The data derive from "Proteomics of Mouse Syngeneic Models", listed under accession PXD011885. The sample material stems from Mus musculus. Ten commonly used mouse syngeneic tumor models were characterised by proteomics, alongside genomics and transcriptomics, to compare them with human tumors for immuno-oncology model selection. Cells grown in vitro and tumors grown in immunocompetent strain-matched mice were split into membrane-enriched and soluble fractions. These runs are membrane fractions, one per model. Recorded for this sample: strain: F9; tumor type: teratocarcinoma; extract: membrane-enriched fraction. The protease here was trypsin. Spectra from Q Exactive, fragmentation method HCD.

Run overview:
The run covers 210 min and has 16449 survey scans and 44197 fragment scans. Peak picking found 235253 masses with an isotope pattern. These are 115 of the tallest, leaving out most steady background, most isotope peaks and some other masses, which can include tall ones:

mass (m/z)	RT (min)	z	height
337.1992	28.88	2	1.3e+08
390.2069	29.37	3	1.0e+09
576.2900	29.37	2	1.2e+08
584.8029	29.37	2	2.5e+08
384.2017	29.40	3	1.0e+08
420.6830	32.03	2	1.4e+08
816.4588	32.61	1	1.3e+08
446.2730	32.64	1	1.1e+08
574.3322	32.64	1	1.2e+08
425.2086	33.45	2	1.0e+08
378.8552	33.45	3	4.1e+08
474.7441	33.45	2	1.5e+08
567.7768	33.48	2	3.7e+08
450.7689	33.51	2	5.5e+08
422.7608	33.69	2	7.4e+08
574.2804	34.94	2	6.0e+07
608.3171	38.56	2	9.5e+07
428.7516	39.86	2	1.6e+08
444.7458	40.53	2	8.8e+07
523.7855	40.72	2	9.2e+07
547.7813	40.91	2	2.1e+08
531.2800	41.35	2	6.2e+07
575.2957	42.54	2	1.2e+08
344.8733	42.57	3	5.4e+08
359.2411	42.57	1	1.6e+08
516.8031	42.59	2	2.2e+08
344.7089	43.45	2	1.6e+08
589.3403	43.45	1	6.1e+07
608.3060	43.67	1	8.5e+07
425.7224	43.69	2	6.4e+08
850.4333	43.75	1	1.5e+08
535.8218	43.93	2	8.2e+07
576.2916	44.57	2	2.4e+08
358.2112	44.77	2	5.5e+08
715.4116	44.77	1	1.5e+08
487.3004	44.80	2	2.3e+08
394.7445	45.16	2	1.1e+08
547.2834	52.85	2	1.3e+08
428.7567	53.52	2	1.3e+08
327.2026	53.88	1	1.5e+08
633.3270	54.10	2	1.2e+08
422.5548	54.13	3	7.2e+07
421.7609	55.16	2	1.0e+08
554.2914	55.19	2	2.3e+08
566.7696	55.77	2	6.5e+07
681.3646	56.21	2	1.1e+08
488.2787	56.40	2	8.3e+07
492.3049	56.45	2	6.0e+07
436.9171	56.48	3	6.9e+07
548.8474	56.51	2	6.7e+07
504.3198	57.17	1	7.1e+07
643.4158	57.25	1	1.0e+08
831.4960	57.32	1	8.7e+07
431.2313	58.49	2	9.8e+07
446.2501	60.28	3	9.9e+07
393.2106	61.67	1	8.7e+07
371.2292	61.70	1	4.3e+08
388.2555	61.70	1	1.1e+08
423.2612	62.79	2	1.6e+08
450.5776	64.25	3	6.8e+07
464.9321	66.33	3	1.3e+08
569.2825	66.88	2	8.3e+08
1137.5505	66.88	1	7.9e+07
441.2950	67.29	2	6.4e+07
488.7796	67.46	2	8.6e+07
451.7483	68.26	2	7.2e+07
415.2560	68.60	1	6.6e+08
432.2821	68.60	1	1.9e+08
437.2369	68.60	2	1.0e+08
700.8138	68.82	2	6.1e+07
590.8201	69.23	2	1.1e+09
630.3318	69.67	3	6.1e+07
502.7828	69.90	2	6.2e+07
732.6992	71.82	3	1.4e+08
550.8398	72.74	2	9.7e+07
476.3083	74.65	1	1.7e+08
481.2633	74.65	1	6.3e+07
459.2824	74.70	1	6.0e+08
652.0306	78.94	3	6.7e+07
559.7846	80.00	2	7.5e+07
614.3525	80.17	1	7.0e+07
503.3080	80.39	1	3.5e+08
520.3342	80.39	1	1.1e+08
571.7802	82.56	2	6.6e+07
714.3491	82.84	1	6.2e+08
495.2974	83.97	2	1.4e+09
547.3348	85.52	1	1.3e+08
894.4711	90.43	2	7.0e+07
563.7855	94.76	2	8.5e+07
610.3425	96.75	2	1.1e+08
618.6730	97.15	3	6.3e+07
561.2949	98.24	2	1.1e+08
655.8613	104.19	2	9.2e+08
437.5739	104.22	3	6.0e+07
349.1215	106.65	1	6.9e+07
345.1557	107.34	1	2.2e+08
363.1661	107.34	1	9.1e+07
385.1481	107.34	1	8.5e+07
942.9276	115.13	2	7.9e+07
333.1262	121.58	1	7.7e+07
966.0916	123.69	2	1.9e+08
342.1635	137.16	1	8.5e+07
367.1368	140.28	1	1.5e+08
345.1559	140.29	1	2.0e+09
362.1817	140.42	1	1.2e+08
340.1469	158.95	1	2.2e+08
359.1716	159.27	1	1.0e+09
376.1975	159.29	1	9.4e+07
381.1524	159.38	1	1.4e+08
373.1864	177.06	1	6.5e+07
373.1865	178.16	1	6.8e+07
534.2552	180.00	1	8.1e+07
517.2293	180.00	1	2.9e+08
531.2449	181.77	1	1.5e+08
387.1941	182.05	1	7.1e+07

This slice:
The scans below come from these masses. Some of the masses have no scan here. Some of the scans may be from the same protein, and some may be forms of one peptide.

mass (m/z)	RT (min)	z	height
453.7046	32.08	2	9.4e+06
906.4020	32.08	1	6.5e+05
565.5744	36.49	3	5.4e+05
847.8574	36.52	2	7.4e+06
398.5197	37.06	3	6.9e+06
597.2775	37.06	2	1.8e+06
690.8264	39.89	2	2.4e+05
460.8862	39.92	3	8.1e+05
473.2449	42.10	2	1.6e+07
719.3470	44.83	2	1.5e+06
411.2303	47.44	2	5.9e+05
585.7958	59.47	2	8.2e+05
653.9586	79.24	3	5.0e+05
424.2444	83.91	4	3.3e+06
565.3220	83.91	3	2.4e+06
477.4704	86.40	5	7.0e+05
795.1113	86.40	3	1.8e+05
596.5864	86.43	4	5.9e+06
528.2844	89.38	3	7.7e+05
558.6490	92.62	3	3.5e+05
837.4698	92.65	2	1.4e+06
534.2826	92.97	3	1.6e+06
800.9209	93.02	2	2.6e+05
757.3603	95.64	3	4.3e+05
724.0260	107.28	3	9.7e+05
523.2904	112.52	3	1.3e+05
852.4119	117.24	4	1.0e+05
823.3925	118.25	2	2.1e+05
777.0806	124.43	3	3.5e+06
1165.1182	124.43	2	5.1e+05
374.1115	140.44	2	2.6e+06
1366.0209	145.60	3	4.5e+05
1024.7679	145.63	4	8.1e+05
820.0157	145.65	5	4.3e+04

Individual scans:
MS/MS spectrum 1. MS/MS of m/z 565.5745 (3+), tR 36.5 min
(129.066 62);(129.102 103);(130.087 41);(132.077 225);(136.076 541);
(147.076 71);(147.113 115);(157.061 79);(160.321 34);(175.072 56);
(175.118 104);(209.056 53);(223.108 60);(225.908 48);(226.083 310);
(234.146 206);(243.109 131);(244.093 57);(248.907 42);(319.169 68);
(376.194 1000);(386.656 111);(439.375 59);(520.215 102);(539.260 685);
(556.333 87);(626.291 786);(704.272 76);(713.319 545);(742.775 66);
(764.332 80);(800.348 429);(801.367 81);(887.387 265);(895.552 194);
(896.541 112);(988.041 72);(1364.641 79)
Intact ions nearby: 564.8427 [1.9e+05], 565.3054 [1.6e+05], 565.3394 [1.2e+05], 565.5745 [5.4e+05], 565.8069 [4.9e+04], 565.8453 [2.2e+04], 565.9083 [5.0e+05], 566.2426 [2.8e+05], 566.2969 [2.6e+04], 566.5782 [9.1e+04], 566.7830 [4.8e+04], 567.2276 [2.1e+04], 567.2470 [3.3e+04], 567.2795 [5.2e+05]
Ion assignments:
175.118  y1
319.169  y3
376.194  y4
539.260  y5
626.291  y6
713.319  y7
800.348  y8
887.387  y9
243.109  b2
520.215  b5
226.083  b2-NH3
704.272  b8-NH3
147.076  int(SS-CO)
157.061  int(SS-H2O)
175.072  int(SS)
136.076  imm Y
ID: NQGGYGGSSSSSSYGSGR
Chance of being right: 0.99
Competing matches: nothing close

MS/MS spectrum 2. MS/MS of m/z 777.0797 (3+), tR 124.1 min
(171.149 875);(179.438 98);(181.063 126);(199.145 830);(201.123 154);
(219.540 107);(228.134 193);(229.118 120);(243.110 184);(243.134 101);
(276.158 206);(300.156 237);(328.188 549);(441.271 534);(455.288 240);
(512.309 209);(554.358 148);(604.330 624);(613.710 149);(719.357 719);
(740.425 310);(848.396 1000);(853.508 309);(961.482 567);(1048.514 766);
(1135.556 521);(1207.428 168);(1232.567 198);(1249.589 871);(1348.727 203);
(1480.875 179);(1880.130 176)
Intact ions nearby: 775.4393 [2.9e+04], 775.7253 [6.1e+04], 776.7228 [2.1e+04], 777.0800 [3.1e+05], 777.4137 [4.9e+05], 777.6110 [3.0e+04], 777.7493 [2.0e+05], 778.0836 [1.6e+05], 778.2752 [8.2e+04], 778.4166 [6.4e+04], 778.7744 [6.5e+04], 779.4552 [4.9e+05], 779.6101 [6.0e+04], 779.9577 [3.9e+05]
Ion assignments:
276.158  y2
604.330  y5
719.357  y6
848.396  y7
961.482  y8
1048.514  y9
1135.556  y10
1249.589  y11
199.145  b2
328.188  b3
441.271  b4
554.358  b5
740.425  b7
853.508  b8
1232.567  y11-NH3
171.149  a2
201.123  int(SL)
228.134  int(VQ)
229.118  int(VE)
243.110  int(QN)
243.134  int(EL)
300.156  int(LAD)
455.288  int(VELL)
ID: VVELLADIVQNSSLEDSQIEK
Chance of being right: 0.99
Competing matches: nothing close

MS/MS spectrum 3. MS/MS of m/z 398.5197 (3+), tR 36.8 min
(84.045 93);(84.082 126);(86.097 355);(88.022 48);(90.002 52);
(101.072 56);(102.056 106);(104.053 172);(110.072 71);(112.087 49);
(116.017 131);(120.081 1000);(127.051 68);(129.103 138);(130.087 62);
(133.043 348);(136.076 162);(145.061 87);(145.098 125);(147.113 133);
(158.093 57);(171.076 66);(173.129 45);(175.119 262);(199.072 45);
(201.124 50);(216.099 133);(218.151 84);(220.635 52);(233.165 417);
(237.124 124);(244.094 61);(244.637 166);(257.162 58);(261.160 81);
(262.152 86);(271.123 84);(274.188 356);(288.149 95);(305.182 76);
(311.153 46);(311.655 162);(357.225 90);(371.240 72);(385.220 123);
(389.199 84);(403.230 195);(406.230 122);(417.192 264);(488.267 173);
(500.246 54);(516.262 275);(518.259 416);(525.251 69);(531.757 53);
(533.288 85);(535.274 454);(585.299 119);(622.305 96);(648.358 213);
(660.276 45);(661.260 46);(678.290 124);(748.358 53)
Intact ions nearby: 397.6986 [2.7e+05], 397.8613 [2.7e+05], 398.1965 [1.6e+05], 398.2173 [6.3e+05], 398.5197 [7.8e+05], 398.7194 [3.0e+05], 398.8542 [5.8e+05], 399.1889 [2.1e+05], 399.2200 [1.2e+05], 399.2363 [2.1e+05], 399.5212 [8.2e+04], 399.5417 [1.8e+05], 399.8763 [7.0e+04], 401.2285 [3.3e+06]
Ion assignments:
175.119  y1
274.188  y2
403.230  y3
518.259  y4
678.290  y5
531.757  y8(2+)
288.149  b2
417.192  b3
516.262  b4
158.093  y1-NH3
257.162  y2-NH3
385.220  y3-H2O
500.246  y4-H2O
660.276  y5-H2O
661.260  y5-NH3
271.123  b2-NH3
389.199  a3
488.267  a4
84.045  imm E-H2O
102.056  imm E
104.053  imm M
112.087  imm R-NH3
133.043  imm C(cam)
ID: MREVC[+57.0215]DEVR
Chance of being right: 0.99
Competing matches: nothing close

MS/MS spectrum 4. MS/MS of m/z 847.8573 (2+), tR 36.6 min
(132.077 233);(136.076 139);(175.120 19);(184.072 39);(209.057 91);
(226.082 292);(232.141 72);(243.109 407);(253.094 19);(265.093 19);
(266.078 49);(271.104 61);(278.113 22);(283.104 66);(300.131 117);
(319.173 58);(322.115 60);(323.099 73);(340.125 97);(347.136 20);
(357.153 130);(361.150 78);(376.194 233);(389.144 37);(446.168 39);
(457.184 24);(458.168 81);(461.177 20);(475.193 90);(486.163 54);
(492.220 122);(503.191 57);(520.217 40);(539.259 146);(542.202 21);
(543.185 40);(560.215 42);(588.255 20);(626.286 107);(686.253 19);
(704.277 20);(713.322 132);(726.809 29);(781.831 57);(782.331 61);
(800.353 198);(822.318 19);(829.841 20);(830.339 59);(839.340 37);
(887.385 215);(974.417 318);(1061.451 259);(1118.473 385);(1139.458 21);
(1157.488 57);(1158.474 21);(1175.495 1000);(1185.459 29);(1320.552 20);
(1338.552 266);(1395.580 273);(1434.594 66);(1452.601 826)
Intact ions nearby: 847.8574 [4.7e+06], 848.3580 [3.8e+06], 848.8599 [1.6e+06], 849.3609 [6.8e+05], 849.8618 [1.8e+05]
The same neutral mass as scan 1, at another charge and at about the same time. The peaks in common include that scan's y1, y3, y4, y5, y6, y7, y8 and y9.
Ion assignments:
175.120  y1
232.141  y2
319.173  y3
376.194  y4
539.259  y5
626.286  y6
713.322  y7
800.353  y8
887.385  y9
974.417  y10
1061.451  y11
1118.473  y12
1175.495  y13
588.255  y13(2+)
1338.552  y14
1395.580  y15
1452.601  y16
726.809  y16(2+)
243.109  b2
300.131  b3
357.153  b4
520.217  b5
1157.488  y13-H2O
1158.474  y13-NH3
1320.552  y14-H2O
1434.594  y16-H2O
781.831  y17-H2O(2+)
226.082  b2-NH3
283.104  b3-NH3
340.125  b4-NH3
503.191  b5-NH3
560.215  b6-NH3
492.220  a5
839.340  precursor-NH3(2+)
278.113  int(GGY)
136.076  imm Y
782.331  y17-H2O(2+) M+1
ID: NQGGYGGSSSSSSYGSGR
Chance of being right: 0.99
Competing matches: nothing close

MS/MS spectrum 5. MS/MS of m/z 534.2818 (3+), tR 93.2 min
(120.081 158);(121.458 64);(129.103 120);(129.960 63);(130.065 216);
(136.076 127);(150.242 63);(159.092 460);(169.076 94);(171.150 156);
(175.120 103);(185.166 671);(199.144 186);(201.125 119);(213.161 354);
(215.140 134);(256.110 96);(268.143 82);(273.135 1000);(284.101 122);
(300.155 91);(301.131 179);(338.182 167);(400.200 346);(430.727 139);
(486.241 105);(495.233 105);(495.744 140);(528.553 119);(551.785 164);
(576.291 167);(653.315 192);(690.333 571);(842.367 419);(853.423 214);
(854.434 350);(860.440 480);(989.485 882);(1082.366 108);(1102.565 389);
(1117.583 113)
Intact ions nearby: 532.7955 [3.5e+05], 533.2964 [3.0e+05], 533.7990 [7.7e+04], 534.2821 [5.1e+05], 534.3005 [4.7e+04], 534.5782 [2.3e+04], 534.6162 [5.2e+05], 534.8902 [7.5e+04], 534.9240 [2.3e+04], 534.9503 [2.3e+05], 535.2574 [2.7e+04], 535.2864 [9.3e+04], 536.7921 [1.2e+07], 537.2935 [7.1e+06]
Ion assignments:
175.120  y1
338.182  y2
576.291  y4
690.333  y5
860.440  y7
430.727  y7(2+)
989.485  y8
1102.565  y9
551.785  y9(2+)
301.131  b2
400.200  b3
486.241  y8-H2O(2+)
284.101  b2-NH3
273.135  a2
171.150  int(VV-CO)
185.166  int(VL-CO)
199.144  int(VV)
213.161  int(VL)
300.155  int(LEG)
136.076  imm Y
159.092  imm W
ID: NWVVLEGLNTHYR
Chance of being right: 0.99
Competing matches: nothing close

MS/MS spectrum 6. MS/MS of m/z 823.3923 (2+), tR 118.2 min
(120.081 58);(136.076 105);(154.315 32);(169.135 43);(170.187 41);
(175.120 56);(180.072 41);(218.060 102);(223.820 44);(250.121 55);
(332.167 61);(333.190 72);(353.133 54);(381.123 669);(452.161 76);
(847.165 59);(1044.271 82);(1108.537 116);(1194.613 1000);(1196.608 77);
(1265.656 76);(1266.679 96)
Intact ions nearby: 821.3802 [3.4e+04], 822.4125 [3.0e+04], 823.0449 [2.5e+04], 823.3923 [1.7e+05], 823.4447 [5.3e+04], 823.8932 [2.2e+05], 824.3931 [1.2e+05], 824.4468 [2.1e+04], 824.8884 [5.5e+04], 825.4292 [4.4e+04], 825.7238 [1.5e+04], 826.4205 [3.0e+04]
Ion assignments:
175.120  y1
333.190  y3
1194.613  y10
1265.656  y11
218.060  b2
381.123  b3
452.161  b4
353.133  a3
120.081  imm F
136.076  imm Y
ID: C[+57.0215]GYAPVEFFLEGTR
Chance of being right: 0.90
Competing matches: nothing close

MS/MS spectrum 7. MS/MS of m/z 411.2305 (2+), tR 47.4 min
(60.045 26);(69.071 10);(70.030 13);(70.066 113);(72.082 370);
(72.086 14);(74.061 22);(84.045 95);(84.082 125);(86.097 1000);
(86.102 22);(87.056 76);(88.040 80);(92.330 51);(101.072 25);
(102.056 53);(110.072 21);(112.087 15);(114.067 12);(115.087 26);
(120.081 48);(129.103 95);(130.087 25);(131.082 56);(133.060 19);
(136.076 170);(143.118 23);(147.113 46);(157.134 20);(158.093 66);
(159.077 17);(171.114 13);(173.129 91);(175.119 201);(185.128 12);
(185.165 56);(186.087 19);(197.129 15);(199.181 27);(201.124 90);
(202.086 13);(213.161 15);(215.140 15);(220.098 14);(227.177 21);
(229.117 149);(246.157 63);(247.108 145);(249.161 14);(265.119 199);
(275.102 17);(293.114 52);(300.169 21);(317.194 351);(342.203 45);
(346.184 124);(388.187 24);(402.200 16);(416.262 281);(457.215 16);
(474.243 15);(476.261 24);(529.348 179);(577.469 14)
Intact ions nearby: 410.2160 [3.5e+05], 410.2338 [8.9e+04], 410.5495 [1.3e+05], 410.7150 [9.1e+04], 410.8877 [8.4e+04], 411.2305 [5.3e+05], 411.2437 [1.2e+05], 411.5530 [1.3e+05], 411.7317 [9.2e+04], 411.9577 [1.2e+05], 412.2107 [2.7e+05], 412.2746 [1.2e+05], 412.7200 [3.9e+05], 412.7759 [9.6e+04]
Ion assignments:
175.119  y1
246.157  y2
317.194  y3
416.262  y4
529.348  y5
293.114  b2
158.093  y1-NH3
300.169  y3-NH3
275.102  b2-H2O
388.187  b3-H2O
102.056  a1
265.119  a2
143.118  int(VA-CO)
171.114  int(VA)
185.165  int(LV-CO)
213.161  int(LV)
72.082  imm V
84.045  imm E-H2O
86.097  imm L/I
112.087  imm R-NH3
136.076  imm Y
ID: EYLVAAR
Chance of being right: 0.99
Competing matches: nothing close

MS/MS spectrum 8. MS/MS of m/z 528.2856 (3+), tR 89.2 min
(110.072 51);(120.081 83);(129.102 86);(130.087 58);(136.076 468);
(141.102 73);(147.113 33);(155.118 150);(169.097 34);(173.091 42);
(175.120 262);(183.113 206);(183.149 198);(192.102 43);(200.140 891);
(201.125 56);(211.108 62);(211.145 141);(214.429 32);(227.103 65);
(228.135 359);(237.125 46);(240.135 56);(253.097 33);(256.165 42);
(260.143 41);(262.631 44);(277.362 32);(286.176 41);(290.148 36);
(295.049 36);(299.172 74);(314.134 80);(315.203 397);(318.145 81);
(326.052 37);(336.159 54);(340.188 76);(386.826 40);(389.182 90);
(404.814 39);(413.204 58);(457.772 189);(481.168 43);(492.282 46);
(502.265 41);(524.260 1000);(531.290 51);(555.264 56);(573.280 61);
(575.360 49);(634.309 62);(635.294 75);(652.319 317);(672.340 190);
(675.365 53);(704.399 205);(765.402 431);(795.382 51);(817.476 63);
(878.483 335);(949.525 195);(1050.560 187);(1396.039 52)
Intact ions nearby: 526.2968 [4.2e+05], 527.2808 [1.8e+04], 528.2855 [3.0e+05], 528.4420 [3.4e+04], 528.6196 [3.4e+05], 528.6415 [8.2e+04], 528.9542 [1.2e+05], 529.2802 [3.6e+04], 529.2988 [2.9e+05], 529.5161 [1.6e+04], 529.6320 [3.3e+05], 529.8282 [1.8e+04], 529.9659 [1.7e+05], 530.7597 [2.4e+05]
Ion assignments:
175.120  y1
290.148  y2
524.260  y4
262.631  y4(2+)
652.319  y5
765.402  y6
878.483  y7
949.525  y8
228.135  b2
299.172  b3
635.294  y5-NH3
318.145  y5-NH3(2+)
211.108  b2-NH3
200.140  a2
173.091  int(TA)
256.165  int(LAA)
286.176  int(TAL)
336.159  int(AYT)
110.072  imm H
136.076  imm Y
ID: NLAAYTALLQPHDR
Chance of being right: 0.99
Competing matches: nothing close

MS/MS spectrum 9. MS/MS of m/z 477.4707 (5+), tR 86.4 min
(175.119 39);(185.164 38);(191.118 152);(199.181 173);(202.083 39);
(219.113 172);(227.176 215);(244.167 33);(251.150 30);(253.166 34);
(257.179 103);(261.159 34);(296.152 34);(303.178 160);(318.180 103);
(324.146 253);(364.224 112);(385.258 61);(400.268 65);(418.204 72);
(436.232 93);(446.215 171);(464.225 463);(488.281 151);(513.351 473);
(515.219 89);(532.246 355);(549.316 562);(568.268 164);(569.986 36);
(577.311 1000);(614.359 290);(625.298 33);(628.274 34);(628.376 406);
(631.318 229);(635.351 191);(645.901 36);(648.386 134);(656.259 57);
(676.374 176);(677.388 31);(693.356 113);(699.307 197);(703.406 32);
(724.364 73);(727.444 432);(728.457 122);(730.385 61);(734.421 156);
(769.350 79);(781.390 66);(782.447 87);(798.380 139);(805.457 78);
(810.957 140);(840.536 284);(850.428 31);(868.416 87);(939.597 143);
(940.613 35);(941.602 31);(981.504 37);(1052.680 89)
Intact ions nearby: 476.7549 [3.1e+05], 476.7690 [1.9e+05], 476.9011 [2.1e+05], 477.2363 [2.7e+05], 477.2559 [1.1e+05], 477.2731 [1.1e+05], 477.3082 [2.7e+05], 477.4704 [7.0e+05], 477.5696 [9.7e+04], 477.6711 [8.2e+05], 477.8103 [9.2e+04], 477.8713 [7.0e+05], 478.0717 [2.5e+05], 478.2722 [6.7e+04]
Ion assignments:
244.167  y2
400.268  y3
513.351  y4
257.179  y4(2+)
628.376  y5
727.444  y6
364.224  y6(2+)
840.536  y7
939.597  y8
1052.680  y9
645.901  y11(2+)
703.406  y12(2+)
782.447  y14(2+)
810.957  y15(2+)
569.986  y16(3+)
464.225  b4
577.311  b5
676.374  b6
446.215  b4-H2O
436.232  a4
549.316  a5
648.386  a6
202.083  int(SGG)
251.150  int(HL)
ID: RGYSLVSGGTDTHLVLVDLRPK
Chance of being right: 0.99
Competing matches: nothing close
Further peaks fit a co-eluting peptide: FAVFGLGNK (2+, m/z 476.77): b2 219.113, b3 318.180, y5 488.281, b6 635.351, y7 734.421, y8 805.457

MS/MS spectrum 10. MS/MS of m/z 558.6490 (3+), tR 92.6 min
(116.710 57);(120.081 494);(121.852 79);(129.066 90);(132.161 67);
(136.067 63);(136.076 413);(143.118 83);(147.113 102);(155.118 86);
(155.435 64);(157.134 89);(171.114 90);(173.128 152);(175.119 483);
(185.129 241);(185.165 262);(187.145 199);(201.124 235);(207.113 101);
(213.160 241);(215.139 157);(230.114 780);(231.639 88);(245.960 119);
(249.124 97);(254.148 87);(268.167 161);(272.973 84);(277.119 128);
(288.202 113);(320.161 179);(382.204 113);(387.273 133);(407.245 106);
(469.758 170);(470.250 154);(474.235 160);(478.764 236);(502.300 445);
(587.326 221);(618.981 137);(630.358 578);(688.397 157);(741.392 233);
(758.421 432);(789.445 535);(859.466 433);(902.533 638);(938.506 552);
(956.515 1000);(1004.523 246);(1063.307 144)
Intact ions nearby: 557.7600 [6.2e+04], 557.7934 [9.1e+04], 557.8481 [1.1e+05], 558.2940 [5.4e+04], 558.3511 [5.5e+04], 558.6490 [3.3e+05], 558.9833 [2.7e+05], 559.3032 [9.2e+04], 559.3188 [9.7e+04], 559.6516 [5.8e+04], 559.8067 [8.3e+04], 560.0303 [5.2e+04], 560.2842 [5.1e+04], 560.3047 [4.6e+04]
Ion assignments:
175.119  y1
288.202  y2
387.273  y3
502.300  y4
630.358  y5
758.421  y6
859.466  y7
956.515  y8
478.764  y8(2+)
185.129  b2
741.392  y6-NH3
938.506  y8-H2O
469.758  y8-H2O(2+)
470.250  y8-NH3(2+)
268.167  b3-H2O
587.326  b6-H2O
157.134  a2
173.128  int(TV-CO)
185.165  int(VL-CO)
201.124  int(TV)
213.160  int(VL)
230.114  int(TQ)
320.161  int(VGY)
136.076  imm Y
ID: IATVGYLPTQQDVLR
Chance of being right: 0.99
Competing matches: nothing close

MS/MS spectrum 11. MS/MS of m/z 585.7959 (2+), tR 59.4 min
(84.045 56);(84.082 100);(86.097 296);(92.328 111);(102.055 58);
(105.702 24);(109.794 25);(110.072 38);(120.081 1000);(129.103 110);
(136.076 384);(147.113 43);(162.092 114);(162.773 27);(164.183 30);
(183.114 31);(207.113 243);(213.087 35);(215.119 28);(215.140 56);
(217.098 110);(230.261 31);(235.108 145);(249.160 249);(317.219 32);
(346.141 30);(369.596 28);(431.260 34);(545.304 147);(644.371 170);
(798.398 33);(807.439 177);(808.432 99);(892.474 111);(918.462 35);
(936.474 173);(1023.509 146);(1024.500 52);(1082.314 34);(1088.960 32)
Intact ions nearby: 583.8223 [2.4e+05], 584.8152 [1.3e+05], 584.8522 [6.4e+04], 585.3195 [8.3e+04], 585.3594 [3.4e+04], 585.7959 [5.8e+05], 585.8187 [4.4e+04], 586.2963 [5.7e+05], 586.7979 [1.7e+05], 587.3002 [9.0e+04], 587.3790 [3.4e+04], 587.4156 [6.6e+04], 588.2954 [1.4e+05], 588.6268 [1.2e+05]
Ion assignments:
147.113  y1
317.219  y3
431.260  y4
545.304  y5
644.371  y6
807.439  y7
936.474  y8
1023.509  y9
235.108  b2
129.103  y1-H2O
918.462  y8-H2O
217.098  b2-H2O
346.141  b3-H2O
207.113  a2
84.045  imm E-H2O
84.082  imm K-NH3
86.097  imm L/I
102.055  imm E
120.081  imm F
136.076  imm Y
ID: FSEYVNNGLK
Chance of being right: 0.99
Competing matches: nothing close

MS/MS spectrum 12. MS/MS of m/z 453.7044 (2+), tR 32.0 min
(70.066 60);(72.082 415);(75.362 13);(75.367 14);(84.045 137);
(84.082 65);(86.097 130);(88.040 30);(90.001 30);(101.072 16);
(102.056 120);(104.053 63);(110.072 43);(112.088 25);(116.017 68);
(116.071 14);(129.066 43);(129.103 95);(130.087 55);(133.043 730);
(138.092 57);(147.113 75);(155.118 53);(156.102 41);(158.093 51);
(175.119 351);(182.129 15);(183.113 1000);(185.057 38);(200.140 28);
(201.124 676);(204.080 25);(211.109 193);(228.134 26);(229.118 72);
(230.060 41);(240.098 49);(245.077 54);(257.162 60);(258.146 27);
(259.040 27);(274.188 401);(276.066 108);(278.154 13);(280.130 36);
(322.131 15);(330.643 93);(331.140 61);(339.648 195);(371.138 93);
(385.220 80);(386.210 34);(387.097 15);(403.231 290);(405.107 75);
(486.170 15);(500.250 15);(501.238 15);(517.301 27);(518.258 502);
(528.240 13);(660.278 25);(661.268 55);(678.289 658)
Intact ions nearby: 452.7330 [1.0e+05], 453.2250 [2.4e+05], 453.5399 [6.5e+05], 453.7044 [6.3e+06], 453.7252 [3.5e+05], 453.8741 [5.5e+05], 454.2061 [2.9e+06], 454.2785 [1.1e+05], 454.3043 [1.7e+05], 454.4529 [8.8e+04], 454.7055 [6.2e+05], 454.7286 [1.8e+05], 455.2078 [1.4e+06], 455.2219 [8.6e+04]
Compared with scan 3, the neutral mass is about 287.14 Da lighter. The peaks in common include that scan's y1, y2, y3, y4 and y5. Moved by the same mass: that scan's b4 to 229.118 (b2 here).
Ion assignments:
175.119  y1
274.188  y2
403.231  y3
518.258  y4
678.289  y5
339.648  y5(2+)
229.118  b2
158.093  y1-NH3
257.162  y2-NH3
385.220  y3-H2O
500.250  y4-H2O
660.278  y5-H2O
661.268  y5-NH3
330.643  y5-H2O(2+)
211.109  b2-H2O
371.138  b3-H2O
486.170  b4-H2O
102.056  a1
201.124  a2
245.077  int(DE)
276.066  int(C[+57.0215]D)
387.097  int(C[+57.0215]DE-H2O)
405.107  int(C[+57.0215]DE)
72.082  imm V
84.045  imm E-H2O
88.040  imm D
112.088  imm R-NH3
133.043  imm C(cam)
ID: EVC[+57.0215]DEVR
Chance of being right: 0.98
Competing matches: nothing close

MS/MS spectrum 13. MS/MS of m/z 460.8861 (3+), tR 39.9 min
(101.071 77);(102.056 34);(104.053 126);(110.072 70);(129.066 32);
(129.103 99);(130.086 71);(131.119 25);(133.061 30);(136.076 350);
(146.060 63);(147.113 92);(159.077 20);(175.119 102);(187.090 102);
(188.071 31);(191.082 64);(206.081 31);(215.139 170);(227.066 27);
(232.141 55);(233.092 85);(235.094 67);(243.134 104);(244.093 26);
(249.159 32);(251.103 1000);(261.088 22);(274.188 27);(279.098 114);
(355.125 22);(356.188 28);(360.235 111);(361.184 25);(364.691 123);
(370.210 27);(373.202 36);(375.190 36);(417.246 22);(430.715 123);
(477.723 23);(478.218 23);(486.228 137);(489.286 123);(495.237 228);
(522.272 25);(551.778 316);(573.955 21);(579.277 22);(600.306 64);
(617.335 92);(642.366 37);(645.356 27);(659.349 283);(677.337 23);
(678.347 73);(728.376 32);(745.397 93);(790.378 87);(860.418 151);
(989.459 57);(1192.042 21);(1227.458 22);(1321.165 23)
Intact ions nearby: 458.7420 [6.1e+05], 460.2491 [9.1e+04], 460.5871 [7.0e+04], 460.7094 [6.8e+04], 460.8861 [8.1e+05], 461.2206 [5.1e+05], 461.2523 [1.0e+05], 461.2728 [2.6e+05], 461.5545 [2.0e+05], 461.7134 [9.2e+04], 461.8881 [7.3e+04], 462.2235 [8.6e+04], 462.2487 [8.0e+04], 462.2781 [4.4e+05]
Ion assignments:
147.113  y1
360.235  y3
617.335  y5
745.397  y6
373.202  y6(2+)
860.418  y7
430.715  y7(2+)
989.459  y8
495.237  y8(2+)
551.778  y9(2+)
279.098  b2
129.103  y1-H2O
130.086  y1-NH3
600.306  y5-NH3
728.376  y6-NH3
364.691  y6-NH3(2+)
486.228  y8-H2O(2+)
261.088  b2-H2O
251.103  a2
215.139  int(LE-CO)
243.134  int(LE)
244.093  int(DQ)
101.071  imm Q
102.056  imm E
136.076  imm Y
ID: DYLEDQQEGRK
Chance of being right: 0.99
Competing matches: nothing close

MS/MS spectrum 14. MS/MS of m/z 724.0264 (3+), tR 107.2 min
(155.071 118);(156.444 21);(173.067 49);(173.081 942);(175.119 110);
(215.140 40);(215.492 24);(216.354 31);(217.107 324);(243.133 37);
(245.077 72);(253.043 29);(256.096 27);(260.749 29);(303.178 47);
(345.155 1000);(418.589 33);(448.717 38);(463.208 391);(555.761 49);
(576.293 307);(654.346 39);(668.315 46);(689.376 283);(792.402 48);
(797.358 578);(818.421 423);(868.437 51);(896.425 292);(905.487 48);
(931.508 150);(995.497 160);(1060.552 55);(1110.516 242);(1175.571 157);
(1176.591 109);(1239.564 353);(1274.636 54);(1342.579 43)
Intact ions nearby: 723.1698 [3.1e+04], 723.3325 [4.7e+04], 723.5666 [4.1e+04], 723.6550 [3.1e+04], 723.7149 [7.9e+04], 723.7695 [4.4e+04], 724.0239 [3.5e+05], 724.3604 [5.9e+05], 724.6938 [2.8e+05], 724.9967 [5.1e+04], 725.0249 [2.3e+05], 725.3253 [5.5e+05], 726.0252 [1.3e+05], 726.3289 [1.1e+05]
Ion assignments:
175.119  y1
303.178  y2
463.208  y3
576.293  y4
689.376  y5
818.421  y6
931.508  y7
1060.552  y8
1175.571  y9
1274.636  y10
668.315  b6
797.358  b7
896.425  b8
448.717  b8(2+)
995.497  b9
1110.516  b10
555.761  b10(2+)
1239.564  b11
868.437  a8
215.140  int(EI-CO)
243.133  int(EI)
245.077  int(DE)
ID: RYYGGAEVVDEIELLC[+57.0215]QR
Chance of being right: 0.99
Competing matches: nothing close

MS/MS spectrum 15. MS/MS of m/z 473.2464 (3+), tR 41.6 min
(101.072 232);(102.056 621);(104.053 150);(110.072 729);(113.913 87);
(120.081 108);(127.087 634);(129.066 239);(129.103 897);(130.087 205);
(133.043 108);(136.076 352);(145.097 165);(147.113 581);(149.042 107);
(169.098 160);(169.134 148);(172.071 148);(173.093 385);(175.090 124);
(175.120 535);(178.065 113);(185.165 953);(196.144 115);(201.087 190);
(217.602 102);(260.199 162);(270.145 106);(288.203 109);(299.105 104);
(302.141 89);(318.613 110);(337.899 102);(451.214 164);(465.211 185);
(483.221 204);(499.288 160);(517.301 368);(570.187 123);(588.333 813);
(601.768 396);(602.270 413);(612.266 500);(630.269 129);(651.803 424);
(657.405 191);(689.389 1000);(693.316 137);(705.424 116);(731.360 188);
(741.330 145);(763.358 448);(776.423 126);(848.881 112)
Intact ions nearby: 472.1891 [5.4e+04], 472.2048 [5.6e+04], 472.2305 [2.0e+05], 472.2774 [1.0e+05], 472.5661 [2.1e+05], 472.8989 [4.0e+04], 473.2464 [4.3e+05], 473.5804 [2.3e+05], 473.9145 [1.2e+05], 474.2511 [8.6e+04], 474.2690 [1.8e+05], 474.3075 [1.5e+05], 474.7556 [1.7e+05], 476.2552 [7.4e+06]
Ion assignments:
147.113  y1
260.199  y2
517.301  y4
588.333  y5
689.389  y6
630.269  b5
451.214  b8(2+)
129.103  y1-H2O
130.087  y1-NH3
499.288  y4-H2O
483.221  b4-H2O
612.266  b5-H2O
102.056  a1
101.072  imm Q
ID: ENKEEVTAEQLK
Chance of being right: 0.99
Competing matches: nothing close

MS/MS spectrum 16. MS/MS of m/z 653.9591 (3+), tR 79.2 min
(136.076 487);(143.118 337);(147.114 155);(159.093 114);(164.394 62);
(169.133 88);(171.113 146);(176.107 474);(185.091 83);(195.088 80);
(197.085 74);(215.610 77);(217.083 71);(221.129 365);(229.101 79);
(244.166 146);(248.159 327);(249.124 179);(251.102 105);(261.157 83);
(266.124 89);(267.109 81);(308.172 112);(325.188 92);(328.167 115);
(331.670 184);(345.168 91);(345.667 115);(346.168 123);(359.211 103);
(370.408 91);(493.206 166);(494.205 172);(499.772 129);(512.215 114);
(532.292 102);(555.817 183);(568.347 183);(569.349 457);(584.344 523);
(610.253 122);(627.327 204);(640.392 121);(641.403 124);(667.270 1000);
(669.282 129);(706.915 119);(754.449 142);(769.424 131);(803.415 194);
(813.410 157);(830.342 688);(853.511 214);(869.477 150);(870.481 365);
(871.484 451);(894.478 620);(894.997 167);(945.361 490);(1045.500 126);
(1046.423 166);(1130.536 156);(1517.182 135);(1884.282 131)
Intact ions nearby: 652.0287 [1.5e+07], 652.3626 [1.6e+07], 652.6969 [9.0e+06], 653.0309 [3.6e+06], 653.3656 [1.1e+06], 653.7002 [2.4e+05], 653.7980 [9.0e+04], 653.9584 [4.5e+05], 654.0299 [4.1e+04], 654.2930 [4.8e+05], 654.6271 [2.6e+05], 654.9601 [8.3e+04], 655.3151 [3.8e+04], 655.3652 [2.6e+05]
Ion assignments:
147.114  y1
248.159  y2
610.253  y5
667.270  y6
830.342  y7
945.361  y8
1046.423  y9
249.124  b2
627.327  b6
813.410  b7
1130.536  b10
221.129  a2
266.124  int(GHA)
308.172  int(IGH)
136.076  imm Y
159.093  imm W
ID: FTIGHAWTTDYGC[+57.0215]SDTK
Chance of being right: 0.99
Competing matches: nothing close

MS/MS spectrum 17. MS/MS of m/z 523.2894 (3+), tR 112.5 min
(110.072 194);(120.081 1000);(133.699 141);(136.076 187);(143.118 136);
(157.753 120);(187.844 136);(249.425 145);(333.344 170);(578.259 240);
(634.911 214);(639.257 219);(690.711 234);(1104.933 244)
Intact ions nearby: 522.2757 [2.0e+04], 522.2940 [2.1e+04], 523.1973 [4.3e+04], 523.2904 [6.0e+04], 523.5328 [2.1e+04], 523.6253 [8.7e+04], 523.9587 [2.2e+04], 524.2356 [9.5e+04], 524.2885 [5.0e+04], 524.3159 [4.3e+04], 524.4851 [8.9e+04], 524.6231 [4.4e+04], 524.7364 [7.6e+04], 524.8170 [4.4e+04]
Ion assignments: no ion series assigned
ID: unassigned

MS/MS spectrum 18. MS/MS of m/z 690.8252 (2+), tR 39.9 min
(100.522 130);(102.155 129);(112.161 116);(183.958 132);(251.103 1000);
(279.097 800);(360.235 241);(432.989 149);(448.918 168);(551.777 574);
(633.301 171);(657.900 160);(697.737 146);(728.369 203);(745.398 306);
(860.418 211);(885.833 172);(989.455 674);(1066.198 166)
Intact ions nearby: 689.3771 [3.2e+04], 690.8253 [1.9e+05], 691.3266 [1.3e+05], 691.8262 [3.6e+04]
Same neutral mass as scan 13, in a different charge state and at about the same time. The peaks in common include that scan's b2, y3, y6, y7, y8 and y9(2+).
Ion assignments:
360.235  y3
745.398  y6
860.418  y7
989.455  y8
551.777  y9(2+)
633.301  y10(2+)
279.097  b2
728.369  y6-NH3
251.103  a2
ID: DYLEDQQEGRK
Chance of being right: 0.99
Competing matches: nothing close

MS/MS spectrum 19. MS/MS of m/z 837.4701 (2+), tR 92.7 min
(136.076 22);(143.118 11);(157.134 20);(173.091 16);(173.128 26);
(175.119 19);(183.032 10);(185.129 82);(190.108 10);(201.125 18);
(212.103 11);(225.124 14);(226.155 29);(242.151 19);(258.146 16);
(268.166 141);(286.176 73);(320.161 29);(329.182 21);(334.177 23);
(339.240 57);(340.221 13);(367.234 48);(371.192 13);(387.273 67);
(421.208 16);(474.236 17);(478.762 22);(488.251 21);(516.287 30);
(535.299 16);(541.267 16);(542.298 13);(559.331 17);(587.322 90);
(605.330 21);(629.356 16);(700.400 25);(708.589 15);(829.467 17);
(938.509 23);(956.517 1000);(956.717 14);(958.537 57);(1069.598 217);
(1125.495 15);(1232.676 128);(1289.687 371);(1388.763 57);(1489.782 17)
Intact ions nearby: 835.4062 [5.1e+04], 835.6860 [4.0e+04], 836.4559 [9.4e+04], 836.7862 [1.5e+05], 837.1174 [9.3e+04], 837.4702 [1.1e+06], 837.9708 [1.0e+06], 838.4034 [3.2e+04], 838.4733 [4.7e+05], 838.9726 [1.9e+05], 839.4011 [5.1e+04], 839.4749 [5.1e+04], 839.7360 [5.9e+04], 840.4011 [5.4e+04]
Same neutral mass as scan 10, in a different charge state and at about the same time. Recurring here: scan 10's b2, y1, y3, y8 and y8(2+).
Ion assignments:
175.119  y1
387.273  y3
956.517  y8
478.762  y8(2+)
1069.598  y9
535.299  y9(2+)
1232.676  y10
1289.687  y11
1388.763  y12
185.129  b2
286.176  b3
605.330  b6
938.509  y8-H2O
268.166  b3-H2O
367.234  b4-H2O
587.322  b6-H2O
700.400  b7-H2O
157.134  a2
173.091  int(AT)
173.128  int(TV-CO)
201.125  int(TV)
258.146  int(TVG)
320.161  int(VGY)
329.182  int(ATVG)
334.177  int(GYL)
421.208  int(TVGY)
136.076  imm Y
ID: IATVGYLPTQQDVLR
Chance of being right: 0.99
Competing matches: nothing close

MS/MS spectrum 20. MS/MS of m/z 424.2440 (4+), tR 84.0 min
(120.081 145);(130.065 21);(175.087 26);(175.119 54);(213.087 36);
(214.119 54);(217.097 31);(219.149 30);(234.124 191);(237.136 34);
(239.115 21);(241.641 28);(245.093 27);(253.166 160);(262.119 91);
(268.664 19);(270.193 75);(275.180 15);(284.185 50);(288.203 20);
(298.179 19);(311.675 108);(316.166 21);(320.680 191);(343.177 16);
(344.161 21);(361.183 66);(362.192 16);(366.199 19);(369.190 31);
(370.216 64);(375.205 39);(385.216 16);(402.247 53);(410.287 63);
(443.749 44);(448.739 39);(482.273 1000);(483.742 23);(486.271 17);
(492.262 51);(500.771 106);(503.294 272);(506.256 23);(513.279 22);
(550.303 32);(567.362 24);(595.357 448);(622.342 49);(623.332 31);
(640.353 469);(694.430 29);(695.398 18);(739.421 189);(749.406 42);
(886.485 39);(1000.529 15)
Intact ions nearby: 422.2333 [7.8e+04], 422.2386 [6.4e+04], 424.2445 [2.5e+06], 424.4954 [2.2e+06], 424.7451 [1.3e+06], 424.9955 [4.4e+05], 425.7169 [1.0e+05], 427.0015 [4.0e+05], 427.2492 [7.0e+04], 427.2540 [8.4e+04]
Ion assignments:
175.119  y1
288.203  y2
402.247  y3
503.294  y4
640.353  y5
320.680  y5(2+)
739.421  y6
370.216  y6(2+)
886.485  y7
443.749  y7(2+)
1000.529  y8
500.771  y8(2+)
550.303  y9(2+)
270.193  b2
482.273  b4
241.641  b4(2+)
595.357  b5
298.179  b5(2+)
694.430  b6
385.216  y3-NH3
486.271  y4-NH3
622.342  y5-H2O
623.332  y5-NH3
311.675  y5-H2O(2+)
492.262  y8-NH3(2+)
253.166  b2-NH3
567.362  a5
213.087  int(PD)
214.119  int(VN)
234.124  int(NF-CO)
237.136  int(VH)
239.115  int(HT)
262.119  int(NF)
369.190  int(RPD)
120.081  imm F
ID: IRPDIVNFVHTNLR
Chance of being right: 0.99
Competing matches: nothing close

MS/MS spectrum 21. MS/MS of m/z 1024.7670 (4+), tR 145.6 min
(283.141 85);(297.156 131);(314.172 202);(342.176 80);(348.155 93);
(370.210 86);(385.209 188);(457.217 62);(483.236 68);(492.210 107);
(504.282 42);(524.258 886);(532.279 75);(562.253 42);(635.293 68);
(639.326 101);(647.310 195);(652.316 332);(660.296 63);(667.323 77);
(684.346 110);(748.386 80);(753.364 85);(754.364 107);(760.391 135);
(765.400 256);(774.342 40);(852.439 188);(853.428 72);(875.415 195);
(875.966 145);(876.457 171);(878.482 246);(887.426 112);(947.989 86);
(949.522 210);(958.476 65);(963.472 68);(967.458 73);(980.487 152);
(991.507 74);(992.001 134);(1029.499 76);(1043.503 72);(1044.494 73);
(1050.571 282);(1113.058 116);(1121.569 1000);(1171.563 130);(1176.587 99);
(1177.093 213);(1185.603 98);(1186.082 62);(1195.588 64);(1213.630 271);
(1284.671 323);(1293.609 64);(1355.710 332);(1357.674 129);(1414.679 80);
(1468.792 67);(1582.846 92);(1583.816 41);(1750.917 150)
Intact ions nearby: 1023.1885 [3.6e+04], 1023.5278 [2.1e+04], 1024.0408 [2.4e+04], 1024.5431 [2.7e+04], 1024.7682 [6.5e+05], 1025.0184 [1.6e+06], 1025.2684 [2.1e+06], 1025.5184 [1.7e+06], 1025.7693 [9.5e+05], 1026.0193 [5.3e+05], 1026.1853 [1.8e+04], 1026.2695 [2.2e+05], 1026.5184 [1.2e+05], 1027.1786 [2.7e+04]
Relative to scan 8, this peptide measures about 2513.20 Da heavier. Recurring here: scan 8's y4, y5, y6, y7 and y8.
Ion assignments:
524.258  y4
652.316  y5
765.400  y6
878.482  y7
949.522  y8
1050.571  y9
1213.630  y10
1284.671  y11
1355.710  y12
1468.792  y13
1582.846  y14
1750.917  y16
875.966  y16(2+)
947.989  y18(2+)
991.507  y19(2+)
1121.569  y21(2+)
1185.603  y22(2+)
314.172  b3
385.209  b4
532.279  b5
647.310  b6
760.391  b7
875.415  b8
1043.503  b10
1171.563  b11
1414.679  b13
635.293  y5-NH3
1113.058  y21-NH3(2+)
1176.587  y22-H2O(2+)
1177.093  y22-NH3(2+)
504.282  a5
283.141  int(PAN)
297.156  int(PAQ)
342.176  int(NVQ)
348.155  int(EAF)
370.210  int(GVNV)
457.217  int(WGVN)
483.236  int(PAQW)
492.210  int(PYSGS)
639.326  int(PAQWGV)
992.001  y19(2+) M+1
ID: ALEAFDLDPAQWGVNVQPYSGSPANLAAYTALLQPHDR
Chance of being right: 0.99
Competing matches: nothing close

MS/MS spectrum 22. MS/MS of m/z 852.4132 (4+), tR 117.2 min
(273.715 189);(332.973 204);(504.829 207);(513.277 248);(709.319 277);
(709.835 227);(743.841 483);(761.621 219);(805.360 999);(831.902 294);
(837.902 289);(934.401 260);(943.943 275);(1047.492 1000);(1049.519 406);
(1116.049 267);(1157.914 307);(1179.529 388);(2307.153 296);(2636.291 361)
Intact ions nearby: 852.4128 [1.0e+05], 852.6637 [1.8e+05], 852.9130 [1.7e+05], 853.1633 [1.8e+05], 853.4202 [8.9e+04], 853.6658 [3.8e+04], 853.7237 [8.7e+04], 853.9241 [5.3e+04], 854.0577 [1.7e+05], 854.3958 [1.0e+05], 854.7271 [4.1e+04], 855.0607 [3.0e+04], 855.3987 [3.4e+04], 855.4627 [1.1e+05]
Ion assignments:
805.360  y7
934.401  y8
1047.492  y9
513.277  b4
943.943  b16(2+)
743.841  b13-H2O(2+)
1049.519  b19-H2O(2+)
ID: RLQDYGFHAPTMSWPVAGTLMIEPTESEDK
Chance of being right: 0.60
Competing matches: nothing close

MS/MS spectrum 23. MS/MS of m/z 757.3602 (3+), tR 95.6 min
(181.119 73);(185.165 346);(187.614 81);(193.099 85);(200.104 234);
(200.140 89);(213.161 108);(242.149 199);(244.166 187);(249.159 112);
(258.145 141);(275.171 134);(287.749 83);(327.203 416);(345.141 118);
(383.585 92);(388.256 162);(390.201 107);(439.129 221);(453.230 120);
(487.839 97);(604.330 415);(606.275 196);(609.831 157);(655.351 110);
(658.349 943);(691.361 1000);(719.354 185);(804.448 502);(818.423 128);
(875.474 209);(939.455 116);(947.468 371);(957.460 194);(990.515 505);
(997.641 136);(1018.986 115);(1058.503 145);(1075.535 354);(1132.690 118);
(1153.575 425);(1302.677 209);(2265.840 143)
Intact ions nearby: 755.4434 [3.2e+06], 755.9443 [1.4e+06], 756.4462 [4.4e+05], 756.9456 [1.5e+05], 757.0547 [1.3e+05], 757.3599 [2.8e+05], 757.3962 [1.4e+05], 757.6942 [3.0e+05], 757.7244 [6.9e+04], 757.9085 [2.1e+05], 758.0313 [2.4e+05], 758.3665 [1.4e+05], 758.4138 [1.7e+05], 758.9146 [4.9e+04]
Ion assignments:
275.171  y2
388.256  y3
604.330  y5
691.361  y6
804.448  y7
875.474  y8
990.515  y9
1153.575  y10
242.149  b2
655.351  b6
957.460  b9
258.145  y2-NH3
453.230  b4-NH3
939.455  b9-H2O
439.129  int(C[+57.0215]YD)
ID: QLLDQGSSQC[+57.0215]YDALSSELQK
Chance of being right: 0.99
Competing matches: nothing close

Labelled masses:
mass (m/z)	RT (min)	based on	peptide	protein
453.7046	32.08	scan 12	EVC[+57.0215]DEVR	Shmt2
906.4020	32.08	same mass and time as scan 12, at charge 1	EVC[+57.0215]DEVR	Shmt2
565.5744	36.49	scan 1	NQGGYGGSSSSSSYGSGR	Hnrnpa1
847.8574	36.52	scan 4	NQGGYGGSSSSSSYGSGR	Hnrnpa1
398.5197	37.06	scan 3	MREVC[+57.0215]DEVR	Shmt2
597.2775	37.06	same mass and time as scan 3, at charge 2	MREVC[+57.0215]DEVR	Shmt2
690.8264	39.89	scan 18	DYLEDQQEGRK	Fdft1
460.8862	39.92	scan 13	DYLEDQQEGRK	Fdft1
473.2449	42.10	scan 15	ENKEEVTAEQLK	Utp11
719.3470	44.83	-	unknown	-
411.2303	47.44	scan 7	EYLVAAR	Gnpat
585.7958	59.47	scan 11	FSEYVNNGLK	Timm21
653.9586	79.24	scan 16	FTIGHAWTTDYGC[+57.0215]SDTK	Prep
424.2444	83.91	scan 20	IRPDIVNFVHTNLR	Rpl4
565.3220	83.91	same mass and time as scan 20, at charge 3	IRPDIVNFVHTNLR	Rpl4
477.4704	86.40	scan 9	RGYSLVSGGTDTHLVLVDLRPK	Shmt2
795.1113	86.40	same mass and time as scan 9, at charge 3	RGYSLVSGGTDTHLVLVDLRPK	Shmt2
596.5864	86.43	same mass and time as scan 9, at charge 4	RGYSLVSGGTDTHLVLVDLRPK	Shmt2
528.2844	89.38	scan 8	NLAAYTALLQPHDR	Shmt2
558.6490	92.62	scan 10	IATVGYLPTQQDVLR	Gna11
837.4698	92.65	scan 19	IATVGYLPTQQDVLR	Gna11
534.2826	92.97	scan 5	NWVVLEGLNTHYR	Mrpl24
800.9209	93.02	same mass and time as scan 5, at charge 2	NWVVLEGLNTHYR	Mrpl24
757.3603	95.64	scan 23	QLLDQGSSQC[+57.0215]YDALSSELQK	Gnpat
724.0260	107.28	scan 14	RYYGGAEVVDEIELLC[+57.0215]QR	Shmt2
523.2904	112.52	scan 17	unknown	-
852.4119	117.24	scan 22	RLQDYGFHAPTMSWPVAGTLMIEPTESEDK (uncertain)	Gldc, if the peptide is right
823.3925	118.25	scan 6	C[+57.0215]GYAPVEFFLEGTR	Gnpat
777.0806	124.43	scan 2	VVELLADIVQNSSLEDSQIEK	Uqcrc1
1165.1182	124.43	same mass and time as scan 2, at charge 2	VVELLADIVQNSSLEDSQIEK	Uqcrc1
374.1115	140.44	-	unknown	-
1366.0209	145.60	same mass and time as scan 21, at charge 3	ALEAFDLDPAQWGVNVQPYSGSPANLAAYTALLQPHDR	Shmt2
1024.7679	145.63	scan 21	ALEAFDLDPAQWGVNVQPYSGSPANLAAYTALLQPHDR	Shmt2
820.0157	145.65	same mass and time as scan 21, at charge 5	ALEAFDLDPAQWGVNVQPYSGSPANLAAYTALLQPHDR	Shmt2

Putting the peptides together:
- Scans 3, 8, 9, 12, 14 and 21: 6 peptides of Serine hydroxymethyltransferase, mitochondrial (Shmt2, Q9CZN7). These scans cover residues 104-121, 123-160, 237-245 and 368-389 of its 504 residues.
- Scans 6, 7 and 23: 3 peptides of Dihydroxyacetone phosphate acyltransferase (Gnpat, P98192). These scans cover residues 232-245, 597-603 and 608-627 of its 678 residues.